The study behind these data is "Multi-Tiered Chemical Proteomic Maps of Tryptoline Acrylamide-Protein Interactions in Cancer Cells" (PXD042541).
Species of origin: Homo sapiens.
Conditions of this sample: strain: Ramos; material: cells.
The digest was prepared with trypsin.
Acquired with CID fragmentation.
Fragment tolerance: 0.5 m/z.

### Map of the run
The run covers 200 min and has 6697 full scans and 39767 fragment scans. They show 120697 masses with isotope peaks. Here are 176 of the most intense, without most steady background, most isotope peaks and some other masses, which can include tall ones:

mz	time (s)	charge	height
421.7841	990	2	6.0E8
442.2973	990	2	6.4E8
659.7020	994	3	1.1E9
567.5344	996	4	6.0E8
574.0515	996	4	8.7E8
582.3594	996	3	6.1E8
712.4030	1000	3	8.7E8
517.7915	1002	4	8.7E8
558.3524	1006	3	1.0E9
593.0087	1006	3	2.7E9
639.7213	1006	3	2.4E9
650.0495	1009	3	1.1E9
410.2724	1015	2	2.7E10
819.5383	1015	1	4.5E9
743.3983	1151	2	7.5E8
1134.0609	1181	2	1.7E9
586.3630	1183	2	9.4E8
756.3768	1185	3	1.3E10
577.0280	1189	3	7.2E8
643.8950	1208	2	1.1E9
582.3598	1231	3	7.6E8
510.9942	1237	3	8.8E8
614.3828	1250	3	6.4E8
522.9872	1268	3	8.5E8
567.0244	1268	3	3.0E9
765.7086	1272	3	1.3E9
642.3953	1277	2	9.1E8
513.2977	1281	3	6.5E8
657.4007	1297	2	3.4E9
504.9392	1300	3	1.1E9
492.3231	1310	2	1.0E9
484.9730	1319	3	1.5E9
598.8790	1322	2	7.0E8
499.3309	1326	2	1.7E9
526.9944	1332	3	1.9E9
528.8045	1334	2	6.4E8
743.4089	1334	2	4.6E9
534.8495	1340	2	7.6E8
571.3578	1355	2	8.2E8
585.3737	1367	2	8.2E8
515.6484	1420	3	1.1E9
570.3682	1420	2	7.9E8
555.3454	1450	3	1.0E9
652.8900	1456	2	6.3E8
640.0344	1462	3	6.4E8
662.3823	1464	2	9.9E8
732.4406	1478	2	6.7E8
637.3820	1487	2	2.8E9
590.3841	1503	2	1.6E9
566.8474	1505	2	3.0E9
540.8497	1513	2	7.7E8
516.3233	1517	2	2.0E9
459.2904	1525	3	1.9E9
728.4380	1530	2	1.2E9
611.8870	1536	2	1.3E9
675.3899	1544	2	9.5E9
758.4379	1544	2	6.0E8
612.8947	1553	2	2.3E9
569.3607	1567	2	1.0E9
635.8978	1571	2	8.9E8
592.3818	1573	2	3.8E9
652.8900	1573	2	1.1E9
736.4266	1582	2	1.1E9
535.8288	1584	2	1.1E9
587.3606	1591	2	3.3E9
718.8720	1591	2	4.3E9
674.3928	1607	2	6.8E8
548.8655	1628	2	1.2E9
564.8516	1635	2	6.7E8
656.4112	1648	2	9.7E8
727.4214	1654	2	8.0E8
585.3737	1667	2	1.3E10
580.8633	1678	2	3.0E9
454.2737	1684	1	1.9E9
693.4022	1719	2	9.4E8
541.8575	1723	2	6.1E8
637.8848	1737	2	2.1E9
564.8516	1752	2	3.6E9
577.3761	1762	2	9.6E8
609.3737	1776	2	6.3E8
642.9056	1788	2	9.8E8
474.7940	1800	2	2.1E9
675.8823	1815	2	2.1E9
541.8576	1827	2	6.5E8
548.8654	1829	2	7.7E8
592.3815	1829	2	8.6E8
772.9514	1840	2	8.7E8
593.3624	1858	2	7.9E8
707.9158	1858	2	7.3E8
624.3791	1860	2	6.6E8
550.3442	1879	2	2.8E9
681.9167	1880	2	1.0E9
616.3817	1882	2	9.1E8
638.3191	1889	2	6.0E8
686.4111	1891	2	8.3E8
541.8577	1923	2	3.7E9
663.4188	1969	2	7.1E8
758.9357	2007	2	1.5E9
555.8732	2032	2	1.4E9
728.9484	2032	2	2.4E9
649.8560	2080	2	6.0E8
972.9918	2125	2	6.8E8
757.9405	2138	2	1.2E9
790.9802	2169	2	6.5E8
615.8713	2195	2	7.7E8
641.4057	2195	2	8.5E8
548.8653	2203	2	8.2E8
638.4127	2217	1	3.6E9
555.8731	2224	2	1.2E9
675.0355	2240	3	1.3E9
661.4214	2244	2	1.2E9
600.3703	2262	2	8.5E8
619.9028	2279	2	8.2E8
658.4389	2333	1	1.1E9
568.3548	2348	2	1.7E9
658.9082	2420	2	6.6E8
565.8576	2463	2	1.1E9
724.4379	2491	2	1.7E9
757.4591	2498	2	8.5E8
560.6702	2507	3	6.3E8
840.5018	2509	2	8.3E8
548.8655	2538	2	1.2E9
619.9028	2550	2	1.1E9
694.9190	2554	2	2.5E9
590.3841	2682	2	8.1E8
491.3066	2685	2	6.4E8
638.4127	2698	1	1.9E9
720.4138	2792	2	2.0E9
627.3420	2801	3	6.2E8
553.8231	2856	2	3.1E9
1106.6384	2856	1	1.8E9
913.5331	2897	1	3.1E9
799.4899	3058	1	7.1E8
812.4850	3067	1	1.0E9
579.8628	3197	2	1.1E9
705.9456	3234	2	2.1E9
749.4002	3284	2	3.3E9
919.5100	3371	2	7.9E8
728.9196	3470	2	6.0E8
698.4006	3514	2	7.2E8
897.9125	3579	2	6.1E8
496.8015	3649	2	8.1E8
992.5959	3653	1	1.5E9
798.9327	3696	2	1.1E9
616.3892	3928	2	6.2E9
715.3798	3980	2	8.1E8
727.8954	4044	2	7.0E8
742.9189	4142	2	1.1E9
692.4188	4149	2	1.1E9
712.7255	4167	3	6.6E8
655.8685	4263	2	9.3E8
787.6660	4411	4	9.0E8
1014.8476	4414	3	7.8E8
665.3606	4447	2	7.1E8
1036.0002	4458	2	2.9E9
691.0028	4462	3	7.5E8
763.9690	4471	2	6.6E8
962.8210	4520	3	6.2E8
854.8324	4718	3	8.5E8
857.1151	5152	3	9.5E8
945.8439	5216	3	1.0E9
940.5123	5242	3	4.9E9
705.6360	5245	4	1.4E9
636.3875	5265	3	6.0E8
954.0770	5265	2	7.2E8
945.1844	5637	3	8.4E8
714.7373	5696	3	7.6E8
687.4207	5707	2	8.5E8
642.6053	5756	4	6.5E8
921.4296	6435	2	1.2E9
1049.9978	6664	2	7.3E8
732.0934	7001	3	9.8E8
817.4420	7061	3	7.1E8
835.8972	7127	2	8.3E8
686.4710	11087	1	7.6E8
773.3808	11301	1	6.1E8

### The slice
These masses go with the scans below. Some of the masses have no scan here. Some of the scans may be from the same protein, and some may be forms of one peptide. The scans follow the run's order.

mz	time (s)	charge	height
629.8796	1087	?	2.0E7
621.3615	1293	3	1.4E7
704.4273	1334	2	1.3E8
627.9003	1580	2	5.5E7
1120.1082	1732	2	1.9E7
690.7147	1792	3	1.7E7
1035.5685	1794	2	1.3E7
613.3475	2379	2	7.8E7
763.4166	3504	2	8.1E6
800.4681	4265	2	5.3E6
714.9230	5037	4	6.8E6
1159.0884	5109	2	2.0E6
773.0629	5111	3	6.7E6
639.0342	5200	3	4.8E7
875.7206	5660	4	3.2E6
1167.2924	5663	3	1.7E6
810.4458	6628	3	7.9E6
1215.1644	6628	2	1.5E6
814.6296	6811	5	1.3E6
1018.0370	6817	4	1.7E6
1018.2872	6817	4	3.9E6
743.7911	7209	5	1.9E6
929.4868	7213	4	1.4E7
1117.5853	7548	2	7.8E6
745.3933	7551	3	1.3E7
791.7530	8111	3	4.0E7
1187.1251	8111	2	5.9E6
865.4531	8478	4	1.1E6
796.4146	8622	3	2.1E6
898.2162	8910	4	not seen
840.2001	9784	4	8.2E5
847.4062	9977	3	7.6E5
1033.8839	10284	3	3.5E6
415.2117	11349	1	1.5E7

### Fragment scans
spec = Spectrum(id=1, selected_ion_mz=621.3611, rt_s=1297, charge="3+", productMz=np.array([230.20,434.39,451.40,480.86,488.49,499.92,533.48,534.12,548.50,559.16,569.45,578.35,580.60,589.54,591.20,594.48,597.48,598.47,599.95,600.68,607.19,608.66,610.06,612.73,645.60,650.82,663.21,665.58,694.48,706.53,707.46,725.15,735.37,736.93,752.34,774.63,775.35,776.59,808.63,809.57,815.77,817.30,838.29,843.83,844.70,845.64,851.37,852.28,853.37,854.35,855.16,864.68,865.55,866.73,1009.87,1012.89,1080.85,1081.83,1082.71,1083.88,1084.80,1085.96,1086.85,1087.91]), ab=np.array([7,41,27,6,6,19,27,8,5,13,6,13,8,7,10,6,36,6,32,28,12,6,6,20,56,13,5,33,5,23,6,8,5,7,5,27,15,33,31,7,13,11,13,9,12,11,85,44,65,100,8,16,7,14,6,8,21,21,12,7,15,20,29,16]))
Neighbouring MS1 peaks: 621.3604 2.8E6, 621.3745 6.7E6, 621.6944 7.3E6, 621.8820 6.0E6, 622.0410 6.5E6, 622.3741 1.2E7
Peptide: unknown

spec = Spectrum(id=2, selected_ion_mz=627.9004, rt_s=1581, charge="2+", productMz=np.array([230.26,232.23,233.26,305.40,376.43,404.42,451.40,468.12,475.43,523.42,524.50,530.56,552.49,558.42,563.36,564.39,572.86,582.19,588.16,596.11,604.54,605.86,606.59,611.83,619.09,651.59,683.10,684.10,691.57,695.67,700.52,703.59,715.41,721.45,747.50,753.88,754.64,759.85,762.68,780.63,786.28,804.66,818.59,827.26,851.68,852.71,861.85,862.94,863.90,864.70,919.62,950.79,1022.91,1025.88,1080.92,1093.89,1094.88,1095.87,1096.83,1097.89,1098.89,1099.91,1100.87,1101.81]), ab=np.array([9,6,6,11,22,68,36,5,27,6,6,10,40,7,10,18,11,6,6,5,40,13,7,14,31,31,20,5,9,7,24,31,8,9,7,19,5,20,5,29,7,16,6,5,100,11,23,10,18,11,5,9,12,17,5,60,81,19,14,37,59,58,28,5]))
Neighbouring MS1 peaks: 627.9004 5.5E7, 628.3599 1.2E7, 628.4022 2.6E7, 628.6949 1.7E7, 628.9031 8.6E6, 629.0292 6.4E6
Peptide: no peptide assigned

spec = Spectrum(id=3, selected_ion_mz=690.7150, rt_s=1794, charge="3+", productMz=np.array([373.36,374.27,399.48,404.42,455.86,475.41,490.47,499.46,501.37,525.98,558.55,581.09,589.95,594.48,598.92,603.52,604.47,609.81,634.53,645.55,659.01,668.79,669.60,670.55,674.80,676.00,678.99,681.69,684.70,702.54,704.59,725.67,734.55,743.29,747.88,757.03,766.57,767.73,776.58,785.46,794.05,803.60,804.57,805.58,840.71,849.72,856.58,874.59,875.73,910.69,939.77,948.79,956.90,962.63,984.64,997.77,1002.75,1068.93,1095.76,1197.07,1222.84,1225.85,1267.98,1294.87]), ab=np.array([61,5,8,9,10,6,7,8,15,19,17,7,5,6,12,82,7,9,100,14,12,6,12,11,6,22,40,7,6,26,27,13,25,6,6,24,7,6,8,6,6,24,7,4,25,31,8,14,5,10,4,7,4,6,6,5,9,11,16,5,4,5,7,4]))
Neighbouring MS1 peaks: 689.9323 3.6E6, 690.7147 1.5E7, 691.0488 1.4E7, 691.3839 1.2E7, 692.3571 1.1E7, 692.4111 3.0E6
Peptide: (+304.21)-VAQPPLSAQATGSGQPTR (0.99)
Fragment assignments:
ion	m/z
y3	373.36
y4	501.37
y5	558.55
y6	645.55
y7	702.54
y8	803.60
y9	874.59
y10	1002.75
y12 2+	581.09
y15 2+	734.55
b1	404.42
b2	475.41
b3	603.52
b6	910.69
b7	997.77
b7 2+	499.46
b8	1068.93
b9 2+	598.92
b10	1267.98
b10 2+	634.53
b13 2+	757.03
b15 2+	849.72
b17 2+	948.79
y9-H2O	856.58
y10-H2O	984.64
y15-H2O 2+	725.67
b11-H2O 2+	676.00
b12-H2O 2+	704.59
b14-H2O 2+	776.58
b15-H2O 2+	840.71
b17-H2O 2+	939.77
y3 iso1	374.27
b3 iso1	604.47
y8 iso1	804.57
y9 iso1	875.73

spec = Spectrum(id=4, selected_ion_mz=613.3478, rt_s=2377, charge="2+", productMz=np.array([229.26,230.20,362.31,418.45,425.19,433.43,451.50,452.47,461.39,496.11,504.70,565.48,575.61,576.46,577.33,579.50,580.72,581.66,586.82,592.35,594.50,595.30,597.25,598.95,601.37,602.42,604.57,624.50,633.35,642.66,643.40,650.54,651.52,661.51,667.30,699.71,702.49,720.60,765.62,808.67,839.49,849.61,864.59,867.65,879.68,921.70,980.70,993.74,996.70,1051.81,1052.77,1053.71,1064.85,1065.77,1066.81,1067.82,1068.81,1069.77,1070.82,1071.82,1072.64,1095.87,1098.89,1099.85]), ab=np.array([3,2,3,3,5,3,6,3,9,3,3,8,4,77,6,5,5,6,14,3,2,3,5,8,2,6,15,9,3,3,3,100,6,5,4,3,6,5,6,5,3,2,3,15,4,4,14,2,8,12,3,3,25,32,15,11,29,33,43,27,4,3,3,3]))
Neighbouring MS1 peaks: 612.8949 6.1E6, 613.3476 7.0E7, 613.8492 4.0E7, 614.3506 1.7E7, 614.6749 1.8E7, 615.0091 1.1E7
Peptide: (+304.21)-GVDGSFLAR (0.90); or (+304.21)-ISAAGYPSR (0.05)
The evidence is split between these peptides.
Fragment assignments for the leading candidate:
ion	m/z
y6	650.54
y7	765.62
y8	864.59
b1	362.31
b2	461.39
b3	576.46
b5	720.60
b6	867.65
b7	980.70
b8	1051.81
y2-NH3	229.26
b5-H2O	702.49
b6-H2O	849.61
a2	433.43
precursor-H2O 2+	604.57
b3 iso1	577.33
y6 iso1	651.52
b8 iso1	1052.77

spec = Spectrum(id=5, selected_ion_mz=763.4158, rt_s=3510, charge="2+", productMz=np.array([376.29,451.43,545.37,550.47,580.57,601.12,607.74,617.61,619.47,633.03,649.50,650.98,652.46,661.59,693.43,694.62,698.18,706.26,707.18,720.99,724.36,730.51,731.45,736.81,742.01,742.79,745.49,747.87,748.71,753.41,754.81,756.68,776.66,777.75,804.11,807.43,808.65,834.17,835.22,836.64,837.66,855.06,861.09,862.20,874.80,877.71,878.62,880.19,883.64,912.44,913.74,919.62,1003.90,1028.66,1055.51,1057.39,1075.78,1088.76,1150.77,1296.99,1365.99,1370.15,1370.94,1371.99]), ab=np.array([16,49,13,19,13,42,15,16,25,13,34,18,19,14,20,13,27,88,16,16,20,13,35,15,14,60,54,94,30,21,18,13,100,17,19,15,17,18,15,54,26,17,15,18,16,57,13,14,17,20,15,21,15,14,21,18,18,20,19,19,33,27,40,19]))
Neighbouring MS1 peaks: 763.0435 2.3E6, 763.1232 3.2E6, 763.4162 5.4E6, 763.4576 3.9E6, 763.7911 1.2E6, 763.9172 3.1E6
Peptide: (+304.21)-AFEEMYK(+304.21) (0.90)
Fragment assignments:
ion	m/z
y1	451.43
y3	745.49
y6	1150.77
b1	376.29
b3	652.46
b5	912.44

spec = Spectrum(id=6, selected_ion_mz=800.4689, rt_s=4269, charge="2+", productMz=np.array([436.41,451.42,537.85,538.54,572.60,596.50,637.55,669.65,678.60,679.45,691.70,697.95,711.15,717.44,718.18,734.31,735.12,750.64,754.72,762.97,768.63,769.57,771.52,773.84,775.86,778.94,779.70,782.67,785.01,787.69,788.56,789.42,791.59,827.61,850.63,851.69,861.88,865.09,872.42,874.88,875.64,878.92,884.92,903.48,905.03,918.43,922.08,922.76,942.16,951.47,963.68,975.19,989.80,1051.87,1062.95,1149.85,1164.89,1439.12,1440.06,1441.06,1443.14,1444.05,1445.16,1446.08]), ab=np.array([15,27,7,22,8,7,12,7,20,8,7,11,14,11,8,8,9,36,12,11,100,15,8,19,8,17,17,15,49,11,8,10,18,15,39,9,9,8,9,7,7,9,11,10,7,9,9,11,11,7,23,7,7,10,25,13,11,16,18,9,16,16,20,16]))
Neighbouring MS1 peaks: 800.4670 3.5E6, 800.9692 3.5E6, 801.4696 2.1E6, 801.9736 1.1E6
Peptide: (+304.21)-MLEGDLVSK(+304.21) (0.99)
Fragment assignments:
ion	m/z
y1	451.42
y2	538.54
y3	637.55
y4	750.64
y6	922.76
y7	1051.87
y8	1164.89
b1	436.41
b3	678.60
b5	850.63
b6	963.68
b8	1149.85
precursor-H2O 2+	791.59
b3 iso1	679.45
b5 iso1	851.69

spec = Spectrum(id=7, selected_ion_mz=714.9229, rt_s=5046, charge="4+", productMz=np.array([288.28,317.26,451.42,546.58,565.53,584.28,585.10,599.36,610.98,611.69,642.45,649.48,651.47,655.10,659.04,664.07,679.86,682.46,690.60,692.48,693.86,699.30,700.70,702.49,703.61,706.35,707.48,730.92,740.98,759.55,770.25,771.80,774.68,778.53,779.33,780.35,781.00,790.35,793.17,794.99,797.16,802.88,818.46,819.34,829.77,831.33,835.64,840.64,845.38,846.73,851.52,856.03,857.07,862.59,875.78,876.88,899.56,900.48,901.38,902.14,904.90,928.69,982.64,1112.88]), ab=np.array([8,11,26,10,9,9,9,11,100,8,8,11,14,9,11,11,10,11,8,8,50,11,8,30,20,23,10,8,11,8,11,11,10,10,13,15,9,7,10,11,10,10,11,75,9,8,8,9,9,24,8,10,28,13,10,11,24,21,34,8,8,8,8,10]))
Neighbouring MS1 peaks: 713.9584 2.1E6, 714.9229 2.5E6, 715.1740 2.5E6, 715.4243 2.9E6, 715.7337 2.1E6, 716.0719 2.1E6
Peptide: (+304.21)-RGDFLIVDPIEEGEK(+304.21)VK(+304.21) (0.99)
Fragment assignments:
ion	m/z
y1	451.42
y9 2+	819.34
y9 3+	546.58
y10 2+	876.88
y14 2+	1112.88
b3 2+	317.26
b8 2+	610.98
b4 or b11 2+	780.35
y3 or y12 2+	982.64

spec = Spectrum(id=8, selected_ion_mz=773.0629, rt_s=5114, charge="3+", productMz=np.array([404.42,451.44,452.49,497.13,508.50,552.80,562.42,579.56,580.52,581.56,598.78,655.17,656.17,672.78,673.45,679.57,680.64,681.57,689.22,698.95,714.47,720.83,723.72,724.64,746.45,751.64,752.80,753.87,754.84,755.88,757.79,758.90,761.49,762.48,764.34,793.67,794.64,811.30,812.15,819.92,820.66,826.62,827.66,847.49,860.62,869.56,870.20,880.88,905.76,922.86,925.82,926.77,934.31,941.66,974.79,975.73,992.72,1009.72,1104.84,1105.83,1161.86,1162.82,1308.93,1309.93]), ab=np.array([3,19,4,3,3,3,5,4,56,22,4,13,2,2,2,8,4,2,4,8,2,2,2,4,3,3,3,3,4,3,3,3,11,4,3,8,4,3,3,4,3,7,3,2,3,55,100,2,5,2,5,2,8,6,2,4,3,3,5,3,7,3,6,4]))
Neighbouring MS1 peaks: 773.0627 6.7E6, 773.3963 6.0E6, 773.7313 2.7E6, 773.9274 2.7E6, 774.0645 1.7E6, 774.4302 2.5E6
Peptide: (+304.21)-VC(+57.02)YVDYGFSENVEK(+304.21) (0.99)
Fragment assignments:
ion	m/z
y1	451.44
y2	580.52
y3	679.57
y4	793.67
y6	1009.72
y9 2+	689.22
b1	404.42
b4	826.62
b5	941.66
b6	1104.84
b7	1161.86
b8	1308.93
b8 2+	655.17
b12 2+	869.56
b13 2+	934.31
y6-NH3	992.72
y1 iso1	452.49
y3 iso1	680.64
y4 iso1	794.64
b4 iso1	827.66
b6 iso1	1105.83
b7 iso1	1162.82
b8 iso1	1309.93

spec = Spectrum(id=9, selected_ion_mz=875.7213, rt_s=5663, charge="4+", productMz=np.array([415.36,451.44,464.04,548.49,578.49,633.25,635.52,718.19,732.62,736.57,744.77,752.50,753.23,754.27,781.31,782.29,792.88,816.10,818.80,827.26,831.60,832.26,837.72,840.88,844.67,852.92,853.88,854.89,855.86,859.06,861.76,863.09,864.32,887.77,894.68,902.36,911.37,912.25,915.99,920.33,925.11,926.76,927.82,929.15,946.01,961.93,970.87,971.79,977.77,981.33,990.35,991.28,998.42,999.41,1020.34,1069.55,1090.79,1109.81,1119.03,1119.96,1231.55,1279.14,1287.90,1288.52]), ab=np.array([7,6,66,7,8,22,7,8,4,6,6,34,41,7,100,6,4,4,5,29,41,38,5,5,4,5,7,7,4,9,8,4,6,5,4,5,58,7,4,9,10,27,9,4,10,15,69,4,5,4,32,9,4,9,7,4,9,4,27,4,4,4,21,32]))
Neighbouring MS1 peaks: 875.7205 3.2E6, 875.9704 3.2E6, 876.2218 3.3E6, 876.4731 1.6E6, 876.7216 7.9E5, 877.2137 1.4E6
Peptide: (+304.21)-ETSTNGPVSQEAFSVTGPAAPGALPPPSPK(+304.21) (0.99)
Fragment assignments:
ion	m/z
y1	451.44
y2	548.49
y3	635.52
y4	732.62
y6	926.76
y6 2+	464.04
y10 2+	633.25
y13 2+	752.50
y14 2+	781.31
y15 2+	831.60
y18 2+	998.42
b5	837.72
b6	894.68
b8	1090.79
b13 2+	827.26
b15 2+	920.33
b16 2+	970.87
b17 2+	999.41
b20 2+	1119.03
b15-H2O 2+	911.37
b16-H2O 2+	961.93
b17-H2O 2+	990.35
b24 2+ or b10-H2O	1287.90
y6 iso1	927.82

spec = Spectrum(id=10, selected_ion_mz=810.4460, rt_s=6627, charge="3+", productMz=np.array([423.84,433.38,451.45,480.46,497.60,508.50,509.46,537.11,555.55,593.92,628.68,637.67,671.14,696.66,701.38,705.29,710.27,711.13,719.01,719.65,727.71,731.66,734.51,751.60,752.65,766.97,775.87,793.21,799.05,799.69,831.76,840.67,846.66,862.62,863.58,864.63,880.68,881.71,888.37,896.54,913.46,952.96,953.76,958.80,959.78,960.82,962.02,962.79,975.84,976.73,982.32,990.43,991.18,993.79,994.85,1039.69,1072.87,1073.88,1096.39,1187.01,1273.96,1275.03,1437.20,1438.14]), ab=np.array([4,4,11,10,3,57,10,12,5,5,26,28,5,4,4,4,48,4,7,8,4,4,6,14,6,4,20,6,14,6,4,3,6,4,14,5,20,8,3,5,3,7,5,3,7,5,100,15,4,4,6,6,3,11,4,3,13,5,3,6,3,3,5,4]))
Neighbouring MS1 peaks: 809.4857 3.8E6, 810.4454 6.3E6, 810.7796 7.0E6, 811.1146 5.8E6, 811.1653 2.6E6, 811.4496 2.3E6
Peptide: (+304.21)-QLGQDLLNSYIENEGK(+304.21) (0.99)
Fragment assignments:
ion	m/z
y1	451.45
y2	508.50
y4	751.60
y5	880.68
y6	993.79
b4	731.66
b5	846.66
b6	959.78
b6 2+	480.46
b7	1072.87
b7 2+	537.11
b8	1187.01
b9	1273.96
b11 2+	775.87
y5-H2O	862.62
y5-NH3	863.58
y6-H2O	975.84
b9-H2O 2+	628.68
b10-H2O 2+	710.27
y3 or b9 2+	637.67
y2 iso1	509.46
y4 iso1	752.65
y5-NH3 iso1	864.63
y5 iso1	881.71
b6 iso1	960.82
y6 iso1	994.85
b7 iso1	1073.88
b9 iso1	1275.03

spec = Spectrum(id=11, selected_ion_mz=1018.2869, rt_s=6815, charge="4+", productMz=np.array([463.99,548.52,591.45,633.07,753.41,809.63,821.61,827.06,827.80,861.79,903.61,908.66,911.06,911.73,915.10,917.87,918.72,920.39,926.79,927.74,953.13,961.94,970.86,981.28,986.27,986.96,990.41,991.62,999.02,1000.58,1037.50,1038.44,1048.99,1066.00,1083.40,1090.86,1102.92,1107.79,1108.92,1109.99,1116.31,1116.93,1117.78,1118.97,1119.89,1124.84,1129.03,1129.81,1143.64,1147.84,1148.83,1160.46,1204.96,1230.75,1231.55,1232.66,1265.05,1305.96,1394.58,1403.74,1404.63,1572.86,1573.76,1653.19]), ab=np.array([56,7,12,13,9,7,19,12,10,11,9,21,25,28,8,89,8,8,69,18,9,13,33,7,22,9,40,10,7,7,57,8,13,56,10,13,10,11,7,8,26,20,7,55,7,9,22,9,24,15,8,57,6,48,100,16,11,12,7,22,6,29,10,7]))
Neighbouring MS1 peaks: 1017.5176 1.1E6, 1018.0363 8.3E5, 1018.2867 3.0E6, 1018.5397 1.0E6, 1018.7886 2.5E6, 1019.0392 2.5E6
Peptide: (+304.21)-ETSTNGPVSQEAFSVTGPAAPGC(+57.02)VGVPGALPPPSPK(+304.21) as its M+1 isotope (0.45); or (+304.21)-ETSTN(+0.98)GPVSQEAFSVTGPAAPGC(+57.02)VGVPGALPPPSPK(+304.21) (0.40)
A deamidated peptide is hard to tell from a heavier isotope of the unmodified one.
Fragment assignments for the leading candidate:
ion	m/z
y2	548.52
y6	926.79
y6 2+	463.99
y10 2+	633.07
y16 2+	917.87
y17 2+	953.13
y19 2+	1037.50
y20 2+	1066.00
y21 2+	1116.31
b13 2+	827.06
b17 2+	999.02
b19 2+	1083.40
b20 2+	1118.97
y6 iso1	927.74

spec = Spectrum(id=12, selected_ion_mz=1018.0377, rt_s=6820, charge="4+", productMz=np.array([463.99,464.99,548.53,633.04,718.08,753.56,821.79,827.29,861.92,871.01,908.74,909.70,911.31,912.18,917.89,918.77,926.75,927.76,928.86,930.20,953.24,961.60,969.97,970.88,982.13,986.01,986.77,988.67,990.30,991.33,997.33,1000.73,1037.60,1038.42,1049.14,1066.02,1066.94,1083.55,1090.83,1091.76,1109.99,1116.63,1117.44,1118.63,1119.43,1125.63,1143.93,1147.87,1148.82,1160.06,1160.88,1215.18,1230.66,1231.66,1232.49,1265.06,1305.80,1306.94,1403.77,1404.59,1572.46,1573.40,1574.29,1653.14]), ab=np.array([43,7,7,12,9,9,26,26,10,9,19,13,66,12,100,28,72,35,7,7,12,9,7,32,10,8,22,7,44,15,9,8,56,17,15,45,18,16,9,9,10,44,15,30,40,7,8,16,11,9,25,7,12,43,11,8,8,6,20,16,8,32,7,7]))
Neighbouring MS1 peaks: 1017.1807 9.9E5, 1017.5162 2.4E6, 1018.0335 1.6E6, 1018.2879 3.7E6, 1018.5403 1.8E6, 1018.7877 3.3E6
Peptide: (+304.21)-ETSTNGPVSQEAFSVTGPAAPGC(+57.02)VGVPGALPPPSPK(+304.21) (0.90)
Fragment assignments:
ion	m/z
y2	548.53
y6	926.75
y6 2+	463.99
y10 2+	633.04
y16 2+	917.89
y17 2+	953.24
y18 2+	988.67
y20 2+	1066.02
b10	1305.80
b11 2+	718.08
b12 2+	753.56
b20 2+	1118.63
b30 2+	1572.46
y6 iso1	927.76
b10 iso1	1306.94

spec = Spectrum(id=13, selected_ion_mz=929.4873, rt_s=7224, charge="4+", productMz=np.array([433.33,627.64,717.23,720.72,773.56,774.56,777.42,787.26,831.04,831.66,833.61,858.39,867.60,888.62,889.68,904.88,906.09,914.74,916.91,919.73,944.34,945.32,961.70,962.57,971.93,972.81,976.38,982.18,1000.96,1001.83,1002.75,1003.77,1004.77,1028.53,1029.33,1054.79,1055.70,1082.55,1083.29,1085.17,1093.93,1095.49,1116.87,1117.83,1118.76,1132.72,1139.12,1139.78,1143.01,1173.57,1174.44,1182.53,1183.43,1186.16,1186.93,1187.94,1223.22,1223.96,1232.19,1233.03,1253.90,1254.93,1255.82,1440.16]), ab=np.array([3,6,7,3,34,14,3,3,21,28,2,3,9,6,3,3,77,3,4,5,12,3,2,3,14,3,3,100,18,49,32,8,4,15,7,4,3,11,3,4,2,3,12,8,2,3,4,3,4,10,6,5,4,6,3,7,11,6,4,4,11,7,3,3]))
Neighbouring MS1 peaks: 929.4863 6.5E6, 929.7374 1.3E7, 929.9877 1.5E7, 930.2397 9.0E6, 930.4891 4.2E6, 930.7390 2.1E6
Peptide: (+304.21)-QGPGEPPPRPDLDPELYLSVHDPAGALQAAFR (0.99)
Fragment assignments:
ion	m/z
y8	833.61
y9	904.88
y10	1001.83
y11	1116.87
y12	1253.90
y19 2+	1028.53
b5	773.56
b13 2+	831.04
b15 2+	944.34
b16 2+	1000.96
b17 2+	1082.55
b19 2+	1182.53
b21 3+	867.60
b19-H2O 2+	1173.57
b5 iso1	774.56
y10 iso1	1002.75
y11 iso1	1117.83
y12 iso1	1254.93

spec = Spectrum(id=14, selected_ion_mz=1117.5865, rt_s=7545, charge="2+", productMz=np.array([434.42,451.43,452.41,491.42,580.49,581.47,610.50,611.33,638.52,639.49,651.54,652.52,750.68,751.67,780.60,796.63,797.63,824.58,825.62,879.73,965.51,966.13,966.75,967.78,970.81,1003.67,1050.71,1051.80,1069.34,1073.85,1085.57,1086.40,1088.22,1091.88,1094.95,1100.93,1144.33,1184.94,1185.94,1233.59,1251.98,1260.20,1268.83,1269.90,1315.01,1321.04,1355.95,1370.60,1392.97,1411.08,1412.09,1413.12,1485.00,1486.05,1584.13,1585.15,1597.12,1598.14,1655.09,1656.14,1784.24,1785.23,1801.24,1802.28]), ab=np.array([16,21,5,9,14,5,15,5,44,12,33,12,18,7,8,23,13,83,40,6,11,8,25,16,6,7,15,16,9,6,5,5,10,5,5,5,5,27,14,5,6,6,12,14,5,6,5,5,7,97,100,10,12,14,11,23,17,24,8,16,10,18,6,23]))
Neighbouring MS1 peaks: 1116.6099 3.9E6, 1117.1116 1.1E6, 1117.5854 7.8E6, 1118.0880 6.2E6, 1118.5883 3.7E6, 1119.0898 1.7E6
Peptide: (+304.21)-EGFWPEAFSEVAEK(+304.21) (0.99)
Fragment assignments:
ion	m/z
y1	451.43
y2	580.49
y3	651.54
y4	750.68
y5	879.73
y6	966.75
y8	1184.94
y10	1411.08
y11	1597.12
y13	1801.24
b1	434.42
b2	491.42
b3	638.52
b4	824.58
b6	1050.71
b8	1268.83
b9	1355.95
b10	1485.00
b12	1655.09
y10-H2O	1392.97
a3	610.50
a4	796.63
y1 iso1	452.41
y2 iso1	581.47
b3 iso1	639.49
y3 iso1	652.52
y4 iso1	751.67
b4 iso1	825.62
y6 iso1	967.78
y8 iso1	1185.94
y10 iso1	1412.09
b10 iso1	1486.05

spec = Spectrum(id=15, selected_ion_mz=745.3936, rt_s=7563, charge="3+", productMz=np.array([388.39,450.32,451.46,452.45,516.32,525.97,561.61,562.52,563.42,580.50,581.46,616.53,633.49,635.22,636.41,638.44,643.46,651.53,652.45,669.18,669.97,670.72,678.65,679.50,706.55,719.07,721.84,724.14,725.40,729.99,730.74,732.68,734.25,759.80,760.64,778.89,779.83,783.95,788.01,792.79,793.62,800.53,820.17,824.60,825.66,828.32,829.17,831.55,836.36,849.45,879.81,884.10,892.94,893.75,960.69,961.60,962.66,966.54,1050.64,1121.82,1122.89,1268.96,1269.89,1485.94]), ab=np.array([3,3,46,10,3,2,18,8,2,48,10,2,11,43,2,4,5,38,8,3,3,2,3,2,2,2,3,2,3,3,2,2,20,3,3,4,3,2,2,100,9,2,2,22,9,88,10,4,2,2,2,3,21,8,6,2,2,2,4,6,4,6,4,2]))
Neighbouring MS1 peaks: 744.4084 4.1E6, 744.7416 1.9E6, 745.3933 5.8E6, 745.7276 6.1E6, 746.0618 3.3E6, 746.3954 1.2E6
Same neutral mass as scan 14, at another charge and at about the same time. Recurring here: that scan's b3, b4, b6, y1, y2 and y3.
Peptide: (+304.21)-EGFWPEAFSEVAEK(+304.21) (0.99)
Fragment assignments:
ion	m/z
y1	451.46
y2	580.50
y3	651.53
b3	638.44
b4	824.60
b6	1050.64
b7	1121.82
b7 2+	561.61
b8 2+	635.22
b9 2+	678.65
b11 2+	792.79
b12 2+	828.32
y3-H2O	633.49
y4-H2O	732.68
b10-H2O 2+	734.25
y1 iso1	452.45
y2 iso1	581.46
y3 iso1	652.45
b4 iso1	825.66
b7 iso1	1122.89

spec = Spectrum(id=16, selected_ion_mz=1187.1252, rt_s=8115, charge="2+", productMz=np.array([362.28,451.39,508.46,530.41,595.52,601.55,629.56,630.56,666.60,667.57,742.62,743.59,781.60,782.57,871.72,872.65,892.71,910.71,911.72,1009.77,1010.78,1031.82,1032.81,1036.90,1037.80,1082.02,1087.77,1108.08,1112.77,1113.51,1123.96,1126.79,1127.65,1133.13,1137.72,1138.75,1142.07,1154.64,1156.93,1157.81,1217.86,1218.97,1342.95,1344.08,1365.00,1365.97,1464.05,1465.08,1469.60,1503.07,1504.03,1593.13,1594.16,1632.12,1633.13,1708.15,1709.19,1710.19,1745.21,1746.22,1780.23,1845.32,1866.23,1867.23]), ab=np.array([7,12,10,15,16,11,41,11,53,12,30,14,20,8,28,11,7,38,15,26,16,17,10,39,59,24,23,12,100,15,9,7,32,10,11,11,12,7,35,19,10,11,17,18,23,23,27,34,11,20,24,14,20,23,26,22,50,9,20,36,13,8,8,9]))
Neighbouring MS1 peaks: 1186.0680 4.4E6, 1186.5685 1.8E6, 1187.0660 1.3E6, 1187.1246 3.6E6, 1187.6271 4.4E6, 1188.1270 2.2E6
Peptide: (+304.21)-GPAVIEC(+57.02)WFVEDASGK(+304.21) (0.99)
Fragment assignments:
ion	m/z
y1	451.39
y2	508.46
y3	595.52
y4	666.60
y5	781.60
y6	910.71
y7	1009.77
y8	1156.93
y9	1342.95
y10	1503.07
y11	1632.12
y12	1745.21
b1	362.28
b3	530.41
b4	629.56
b5	742.62
b6	871.72
b7	1031.82
b8	1217.86
b9	1365.00
b10	1464.05
b11	1593.13
b12	1708.15
b14	1866.23
y6-H2O	892.71
y8-H2O	1138.75
a4	601.55
b4 iso1	630.56
y4 iso1	667.57
b5 iso1	743.59
y5 iso1	782.57
b6 iso1	872.65
y6 iso1	911.72
y7 iso1	1010.78
b7 iso1	1032.81
y8 iso1	1157.81
y9 iso1	1344.08
b9 iso1	1365.97
y11 iso1	1633.13
b14 iso1	1867.23

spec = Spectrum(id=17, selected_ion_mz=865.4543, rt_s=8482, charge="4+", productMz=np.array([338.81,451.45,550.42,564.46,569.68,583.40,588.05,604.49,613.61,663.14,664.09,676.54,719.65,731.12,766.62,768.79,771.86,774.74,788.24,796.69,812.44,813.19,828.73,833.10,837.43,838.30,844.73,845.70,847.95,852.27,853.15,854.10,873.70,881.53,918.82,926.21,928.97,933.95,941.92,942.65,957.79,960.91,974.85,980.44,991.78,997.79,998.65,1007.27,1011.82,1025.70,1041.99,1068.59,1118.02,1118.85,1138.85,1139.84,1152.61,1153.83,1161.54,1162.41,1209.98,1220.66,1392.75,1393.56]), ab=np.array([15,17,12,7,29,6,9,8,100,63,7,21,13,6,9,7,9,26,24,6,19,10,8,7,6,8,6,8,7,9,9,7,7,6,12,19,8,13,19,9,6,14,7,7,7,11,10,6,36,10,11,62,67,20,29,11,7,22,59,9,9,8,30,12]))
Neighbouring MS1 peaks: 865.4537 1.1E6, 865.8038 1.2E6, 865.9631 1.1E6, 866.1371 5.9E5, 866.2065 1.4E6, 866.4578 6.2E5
Peptide: (+304.21)-QFEGMQLPAASELEWLVPEHDAPQK(+304.21) (0.99)
Fragment assignments:
ion	m/z
y1	451.45
y3	676.54
y3 2+	338.81
y8 2+	613.61
y9 2+	663.14
y10 2+	719.65
y13 2+	933.95
y15 2+	1041.99
y18 2+	1161.54
y18 3+	774.74
y23 3+	960.91
b4	766.62
b6	1025.70
b7	1138.85
b14 2+	918.82
b15 2+	1011.82
b17 2+	1118.02
y19 3+ or y11 2+	812.44
b7 iso1	1139.84

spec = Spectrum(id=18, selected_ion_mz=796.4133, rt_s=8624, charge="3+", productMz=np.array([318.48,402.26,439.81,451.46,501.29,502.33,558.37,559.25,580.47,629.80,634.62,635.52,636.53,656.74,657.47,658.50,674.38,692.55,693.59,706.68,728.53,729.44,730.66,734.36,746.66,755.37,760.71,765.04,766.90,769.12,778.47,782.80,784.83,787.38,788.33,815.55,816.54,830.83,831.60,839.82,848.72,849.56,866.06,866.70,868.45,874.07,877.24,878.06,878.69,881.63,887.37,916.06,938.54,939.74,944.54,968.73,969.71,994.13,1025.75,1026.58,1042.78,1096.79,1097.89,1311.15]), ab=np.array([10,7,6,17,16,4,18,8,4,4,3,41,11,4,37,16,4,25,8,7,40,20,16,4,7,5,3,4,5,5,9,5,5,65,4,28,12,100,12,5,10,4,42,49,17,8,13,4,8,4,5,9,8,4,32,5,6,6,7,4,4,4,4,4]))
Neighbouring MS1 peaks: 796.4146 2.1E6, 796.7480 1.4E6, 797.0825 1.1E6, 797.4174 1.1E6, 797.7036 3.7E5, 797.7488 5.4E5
Peptide: (+42.01)-MDLVGVASPEPGTAAAWGPSK(+304.21) (0.99)
Fragment assignments:
ion	m/z
y1	451.46
y3	635.52
y3 2+	318.48
y4	692.55
y5	878.69
y13 2+	787.38
y14 2+	830.83
y15 2+	866.06
b3	402.26
b4	501.29
b5	558.37
b6	657.47
b7	728.53
b8	815.55
b17 2+	848.72
b18 2+	877.24
b4 iso1	502.33
b5 iso1	559.25
y3 iso1	636.53
b6 iso1	658.50
y4 iso1	693.59
b7 iso1	729.44
b8 iso1	816.54

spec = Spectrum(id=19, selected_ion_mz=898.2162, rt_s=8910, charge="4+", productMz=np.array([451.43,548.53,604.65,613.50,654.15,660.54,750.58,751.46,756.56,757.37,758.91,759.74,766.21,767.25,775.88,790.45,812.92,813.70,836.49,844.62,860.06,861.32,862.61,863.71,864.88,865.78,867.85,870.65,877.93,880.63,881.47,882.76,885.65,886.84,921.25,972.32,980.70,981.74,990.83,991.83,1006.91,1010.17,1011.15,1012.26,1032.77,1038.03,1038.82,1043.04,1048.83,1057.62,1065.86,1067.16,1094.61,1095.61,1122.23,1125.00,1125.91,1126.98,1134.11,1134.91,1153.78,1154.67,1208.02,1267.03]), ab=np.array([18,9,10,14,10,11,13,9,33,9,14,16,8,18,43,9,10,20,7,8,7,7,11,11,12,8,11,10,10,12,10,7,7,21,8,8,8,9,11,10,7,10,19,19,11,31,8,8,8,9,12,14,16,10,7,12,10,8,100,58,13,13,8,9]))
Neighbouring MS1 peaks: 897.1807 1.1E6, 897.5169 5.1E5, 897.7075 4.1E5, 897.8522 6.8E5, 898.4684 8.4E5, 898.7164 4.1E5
Peptide: (+304.21)-ELLDSFDTVPGHLTEDLHLYSLNDLTATR (0.99)
Fragment assignments:
ion	m/z
y9	990.83
y10	1153.78
y11	1267.03
b3	660.54
b5	862.61
y8-H2O	885.65
b5-H2O	844.62
b8-H2O	1208.02
b4 or b18 3+	775.88
b7 or y20-H2O 2+	1125.00

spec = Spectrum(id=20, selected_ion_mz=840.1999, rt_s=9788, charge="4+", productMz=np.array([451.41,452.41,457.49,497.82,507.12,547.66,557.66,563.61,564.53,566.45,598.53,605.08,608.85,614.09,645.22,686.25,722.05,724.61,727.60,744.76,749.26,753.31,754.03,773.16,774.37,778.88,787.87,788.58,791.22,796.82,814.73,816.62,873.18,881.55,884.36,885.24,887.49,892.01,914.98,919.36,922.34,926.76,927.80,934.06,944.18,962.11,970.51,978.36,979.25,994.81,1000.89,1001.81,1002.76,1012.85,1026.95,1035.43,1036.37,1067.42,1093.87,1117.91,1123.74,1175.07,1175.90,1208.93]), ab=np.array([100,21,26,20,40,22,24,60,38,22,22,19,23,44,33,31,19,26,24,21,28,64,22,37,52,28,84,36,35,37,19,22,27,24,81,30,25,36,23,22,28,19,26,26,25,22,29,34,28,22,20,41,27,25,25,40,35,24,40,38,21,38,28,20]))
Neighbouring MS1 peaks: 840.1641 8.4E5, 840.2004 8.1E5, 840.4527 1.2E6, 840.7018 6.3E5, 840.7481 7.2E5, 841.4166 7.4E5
Peptide: (+304.21)-ADIPLVVLYDTSGEDDININATC(+57.02)LK(+304.21) (0.90)
Fragment assignments:
ion	m/z
y1	451.41
y3	724.61
y7	1123.74
y13 2+	884.36
y14 2+	927.80
y15 2+	978.36
y16 2+	1035.43
b12 2+	796.82
b18 2+	1117.91
b19 2+	1175.07
y1 iso1	452.41

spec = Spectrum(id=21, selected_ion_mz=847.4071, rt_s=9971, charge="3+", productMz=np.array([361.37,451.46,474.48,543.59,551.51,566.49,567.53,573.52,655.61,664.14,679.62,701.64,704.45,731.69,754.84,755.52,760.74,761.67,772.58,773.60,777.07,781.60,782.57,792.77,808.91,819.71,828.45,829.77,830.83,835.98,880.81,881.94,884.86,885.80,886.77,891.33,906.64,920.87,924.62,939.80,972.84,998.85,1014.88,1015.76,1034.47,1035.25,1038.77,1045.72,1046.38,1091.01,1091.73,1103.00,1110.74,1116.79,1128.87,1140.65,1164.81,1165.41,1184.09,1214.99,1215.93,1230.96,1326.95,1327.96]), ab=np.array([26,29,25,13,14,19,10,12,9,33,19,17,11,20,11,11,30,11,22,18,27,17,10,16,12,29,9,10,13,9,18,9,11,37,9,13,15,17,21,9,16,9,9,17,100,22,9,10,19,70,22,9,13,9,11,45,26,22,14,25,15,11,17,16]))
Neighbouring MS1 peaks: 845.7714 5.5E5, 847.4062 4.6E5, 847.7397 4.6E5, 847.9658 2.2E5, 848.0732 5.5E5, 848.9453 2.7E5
Peptide: no reliable match

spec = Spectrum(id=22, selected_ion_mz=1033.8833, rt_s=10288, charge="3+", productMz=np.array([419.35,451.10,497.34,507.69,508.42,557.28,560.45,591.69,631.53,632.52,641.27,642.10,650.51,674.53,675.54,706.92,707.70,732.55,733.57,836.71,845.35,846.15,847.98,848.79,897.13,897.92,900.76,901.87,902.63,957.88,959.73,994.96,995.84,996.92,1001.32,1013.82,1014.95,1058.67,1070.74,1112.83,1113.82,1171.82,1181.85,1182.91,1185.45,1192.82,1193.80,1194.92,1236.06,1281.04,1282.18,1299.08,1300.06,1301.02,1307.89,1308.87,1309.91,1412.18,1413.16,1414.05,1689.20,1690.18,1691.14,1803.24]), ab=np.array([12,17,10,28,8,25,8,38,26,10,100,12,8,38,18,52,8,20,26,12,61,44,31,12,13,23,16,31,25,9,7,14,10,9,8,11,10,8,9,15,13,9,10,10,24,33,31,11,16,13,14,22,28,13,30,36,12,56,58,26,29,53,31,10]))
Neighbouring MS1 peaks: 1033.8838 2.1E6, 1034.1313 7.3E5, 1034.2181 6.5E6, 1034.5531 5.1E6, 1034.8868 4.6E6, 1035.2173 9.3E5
Peptide: (+304.21)-AALNPEIVSVIPNAVDPTDFTPDPFR (0.99)
Fragment assignments:
ion	m/z
y3	419.35
y5	631.53
y6	732.55
y10	1192.82
y11	1307.89
y15	1689.20
y15 2+	845.35
y16 2+	901.87
b3	560.45
b4	674.53
b6	900.76
b6 2+	451.10
b7	1013.82
b7 2+	507.69
b8	1112.83
b8 2+	557.28
b10	1299.08
b11	1412.18
b11 2+	706.92
b14 2+	847.98
b15 2+	897.13
b9-H2O	1181.85
b10-H2O	1281.04
y5 iso1	632.52
b4 iso1	675.54
b8 iso1	1113.82
y10 iso1	1193.80
b11 iso1	1413.16

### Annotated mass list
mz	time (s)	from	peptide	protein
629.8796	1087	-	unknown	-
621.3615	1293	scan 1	unknown	-
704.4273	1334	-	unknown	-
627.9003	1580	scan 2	unknown	-
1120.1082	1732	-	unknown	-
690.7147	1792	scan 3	(+304.21)-VAQPPLSAQATGSGQPTR	ZNF598
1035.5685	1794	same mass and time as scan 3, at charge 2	(+304.21)-VAQPPLSAQATGSGQPTR	ZNF598
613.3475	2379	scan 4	(+304.21)-GVDGSFLAR	PTPN11
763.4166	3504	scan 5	(+304.21)-AFEEMYK(+304.21)	TDRD7
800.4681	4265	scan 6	(+304.21)-MLEGDLVSK(+304.21)	TDRD7
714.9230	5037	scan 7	(+304.21)-RGDFLIVDPIEEGEK(+304.21)VK(+304.21)	EIF1AD
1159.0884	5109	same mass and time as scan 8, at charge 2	(+304.21)-VC(+57.02)YVDYGFSENVEK(+304.21)	TDRD7
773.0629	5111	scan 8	(+304.21)-VC(+57.02)YVDYGFSENVEK(+304.21)	TDRD7
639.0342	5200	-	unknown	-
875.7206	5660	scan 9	(+304.21)-ETSTNGPVSQEAFSVTGPAAPGALPPPSPK(+304.21)	a variant or close relative of ZNF598
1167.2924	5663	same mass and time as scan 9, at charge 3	(+304.21)-ETSTNGPVSQEAFSVTGPAAPGALPPPSPK(+304.21)	a variant or close relative of ZNF598
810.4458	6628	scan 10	(+304.21)-QLGQDLLNSYIENEGK(+304.21)	HSPA4L
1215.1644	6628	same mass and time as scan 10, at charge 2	(+304.21)-QLGQDLLNSYIENEGK(+304.21)	HSPA4L
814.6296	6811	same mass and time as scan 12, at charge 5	(+304.21)-ETSTNGPVSQEAFSVTGPAAPGC(+57.02)VGVPGALPPPSPK(+304.21)	ZNF598
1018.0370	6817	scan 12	(+304.21)-ETSTNGPVSQEAFSVTGPAAPGC(+57.02)VGVPGALPPPSPK(+304.21)	ZNF598
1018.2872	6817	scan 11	(+304.21)-ETSTNGPVSQEAFSVTGPAAPGC(+57.02)VGVPGALPPPSPK(+304.21) as its M+1 isotope (uncertain)	ZNF598
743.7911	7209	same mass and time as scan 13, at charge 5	(+304.21)-QGPGEPPPRPDLDPELYLSVHDPAGALQAAFR	TAPBP
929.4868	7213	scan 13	(+304.21)-QGPGEPPPRPDLDPELYLSVHDPAGALQAAFR	TAPBP
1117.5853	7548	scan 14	(+304.21)-EGFWPEAFSEVAEK(+304.21)	EIF1AD
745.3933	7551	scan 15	(+304.21)-EGFWPEAFSEVAEK(+304.21)	EIF1AD
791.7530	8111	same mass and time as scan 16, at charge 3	(+304.21)-GPAVIEC(+57.02)WFVEDASGK(+304.21)	TAPBP
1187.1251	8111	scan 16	(+304.21)-GPAVIEC(+57.02)WFVEDASGK(+304.21)	TAPBP
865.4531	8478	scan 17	(+304.21)-QFEGMQLPAASELEWLVPEHDAPQK(+304.21)	RUBCN
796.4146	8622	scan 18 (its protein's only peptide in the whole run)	(+42.01)-MDLVGVASPEPGTAAAWGPSK(+304.21)	RIOK3 (rests on one peptide)
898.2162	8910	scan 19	(+304.21)-ELLDSFDTVPGHLTEDLHLYSLNDLTATR	RUBCN
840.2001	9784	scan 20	(+304.21)-ADIPLVVLYDTSGEDDININATC(+57.02)LK(+304.21)	TDRD7
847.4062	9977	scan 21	unknown	-
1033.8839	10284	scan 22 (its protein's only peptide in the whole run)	(+304.21)-AALNPEIVSVIPNAVDPTDFTPDPFR	PIGA (rests on one peptide)
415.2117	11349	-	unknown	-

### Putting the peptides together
- Scans 3, 9, 11 and 12: 3 peptides of E3 ubiquitin-protein ligase ZNF598 (ZNF598, Q86UK7) or of its close relatives.
- Scans 5, 6, 8 and 20: 4 peptides of Tudor domain-containing protein 7 (TDRD7, Q8NHU6). These scans cover residues 1-9, 364-370, 544-557 and 612-636 of its 1098 residues.
- Scans 7, 14 and 15: 2 peptides of Probable RNA-binding protein EIF1AD (EIF1AD, Q8N9N8). These scans cover residues 65-81 and 99-112 of its 165 residues.
- Scans 13 and 16: 2 peptides of Tapasin (TAPBP, O15533). These scans cover residues 21-36 and 49-80 of its 448 residues.
- Scans 17 and 19: 2 peptides of Run domain Beclin-1-interacting and cysteine-rich domain-containing protein (RUBCN, Q92622). These scans cover residues 636-660 and 831-859 of its 972 residues.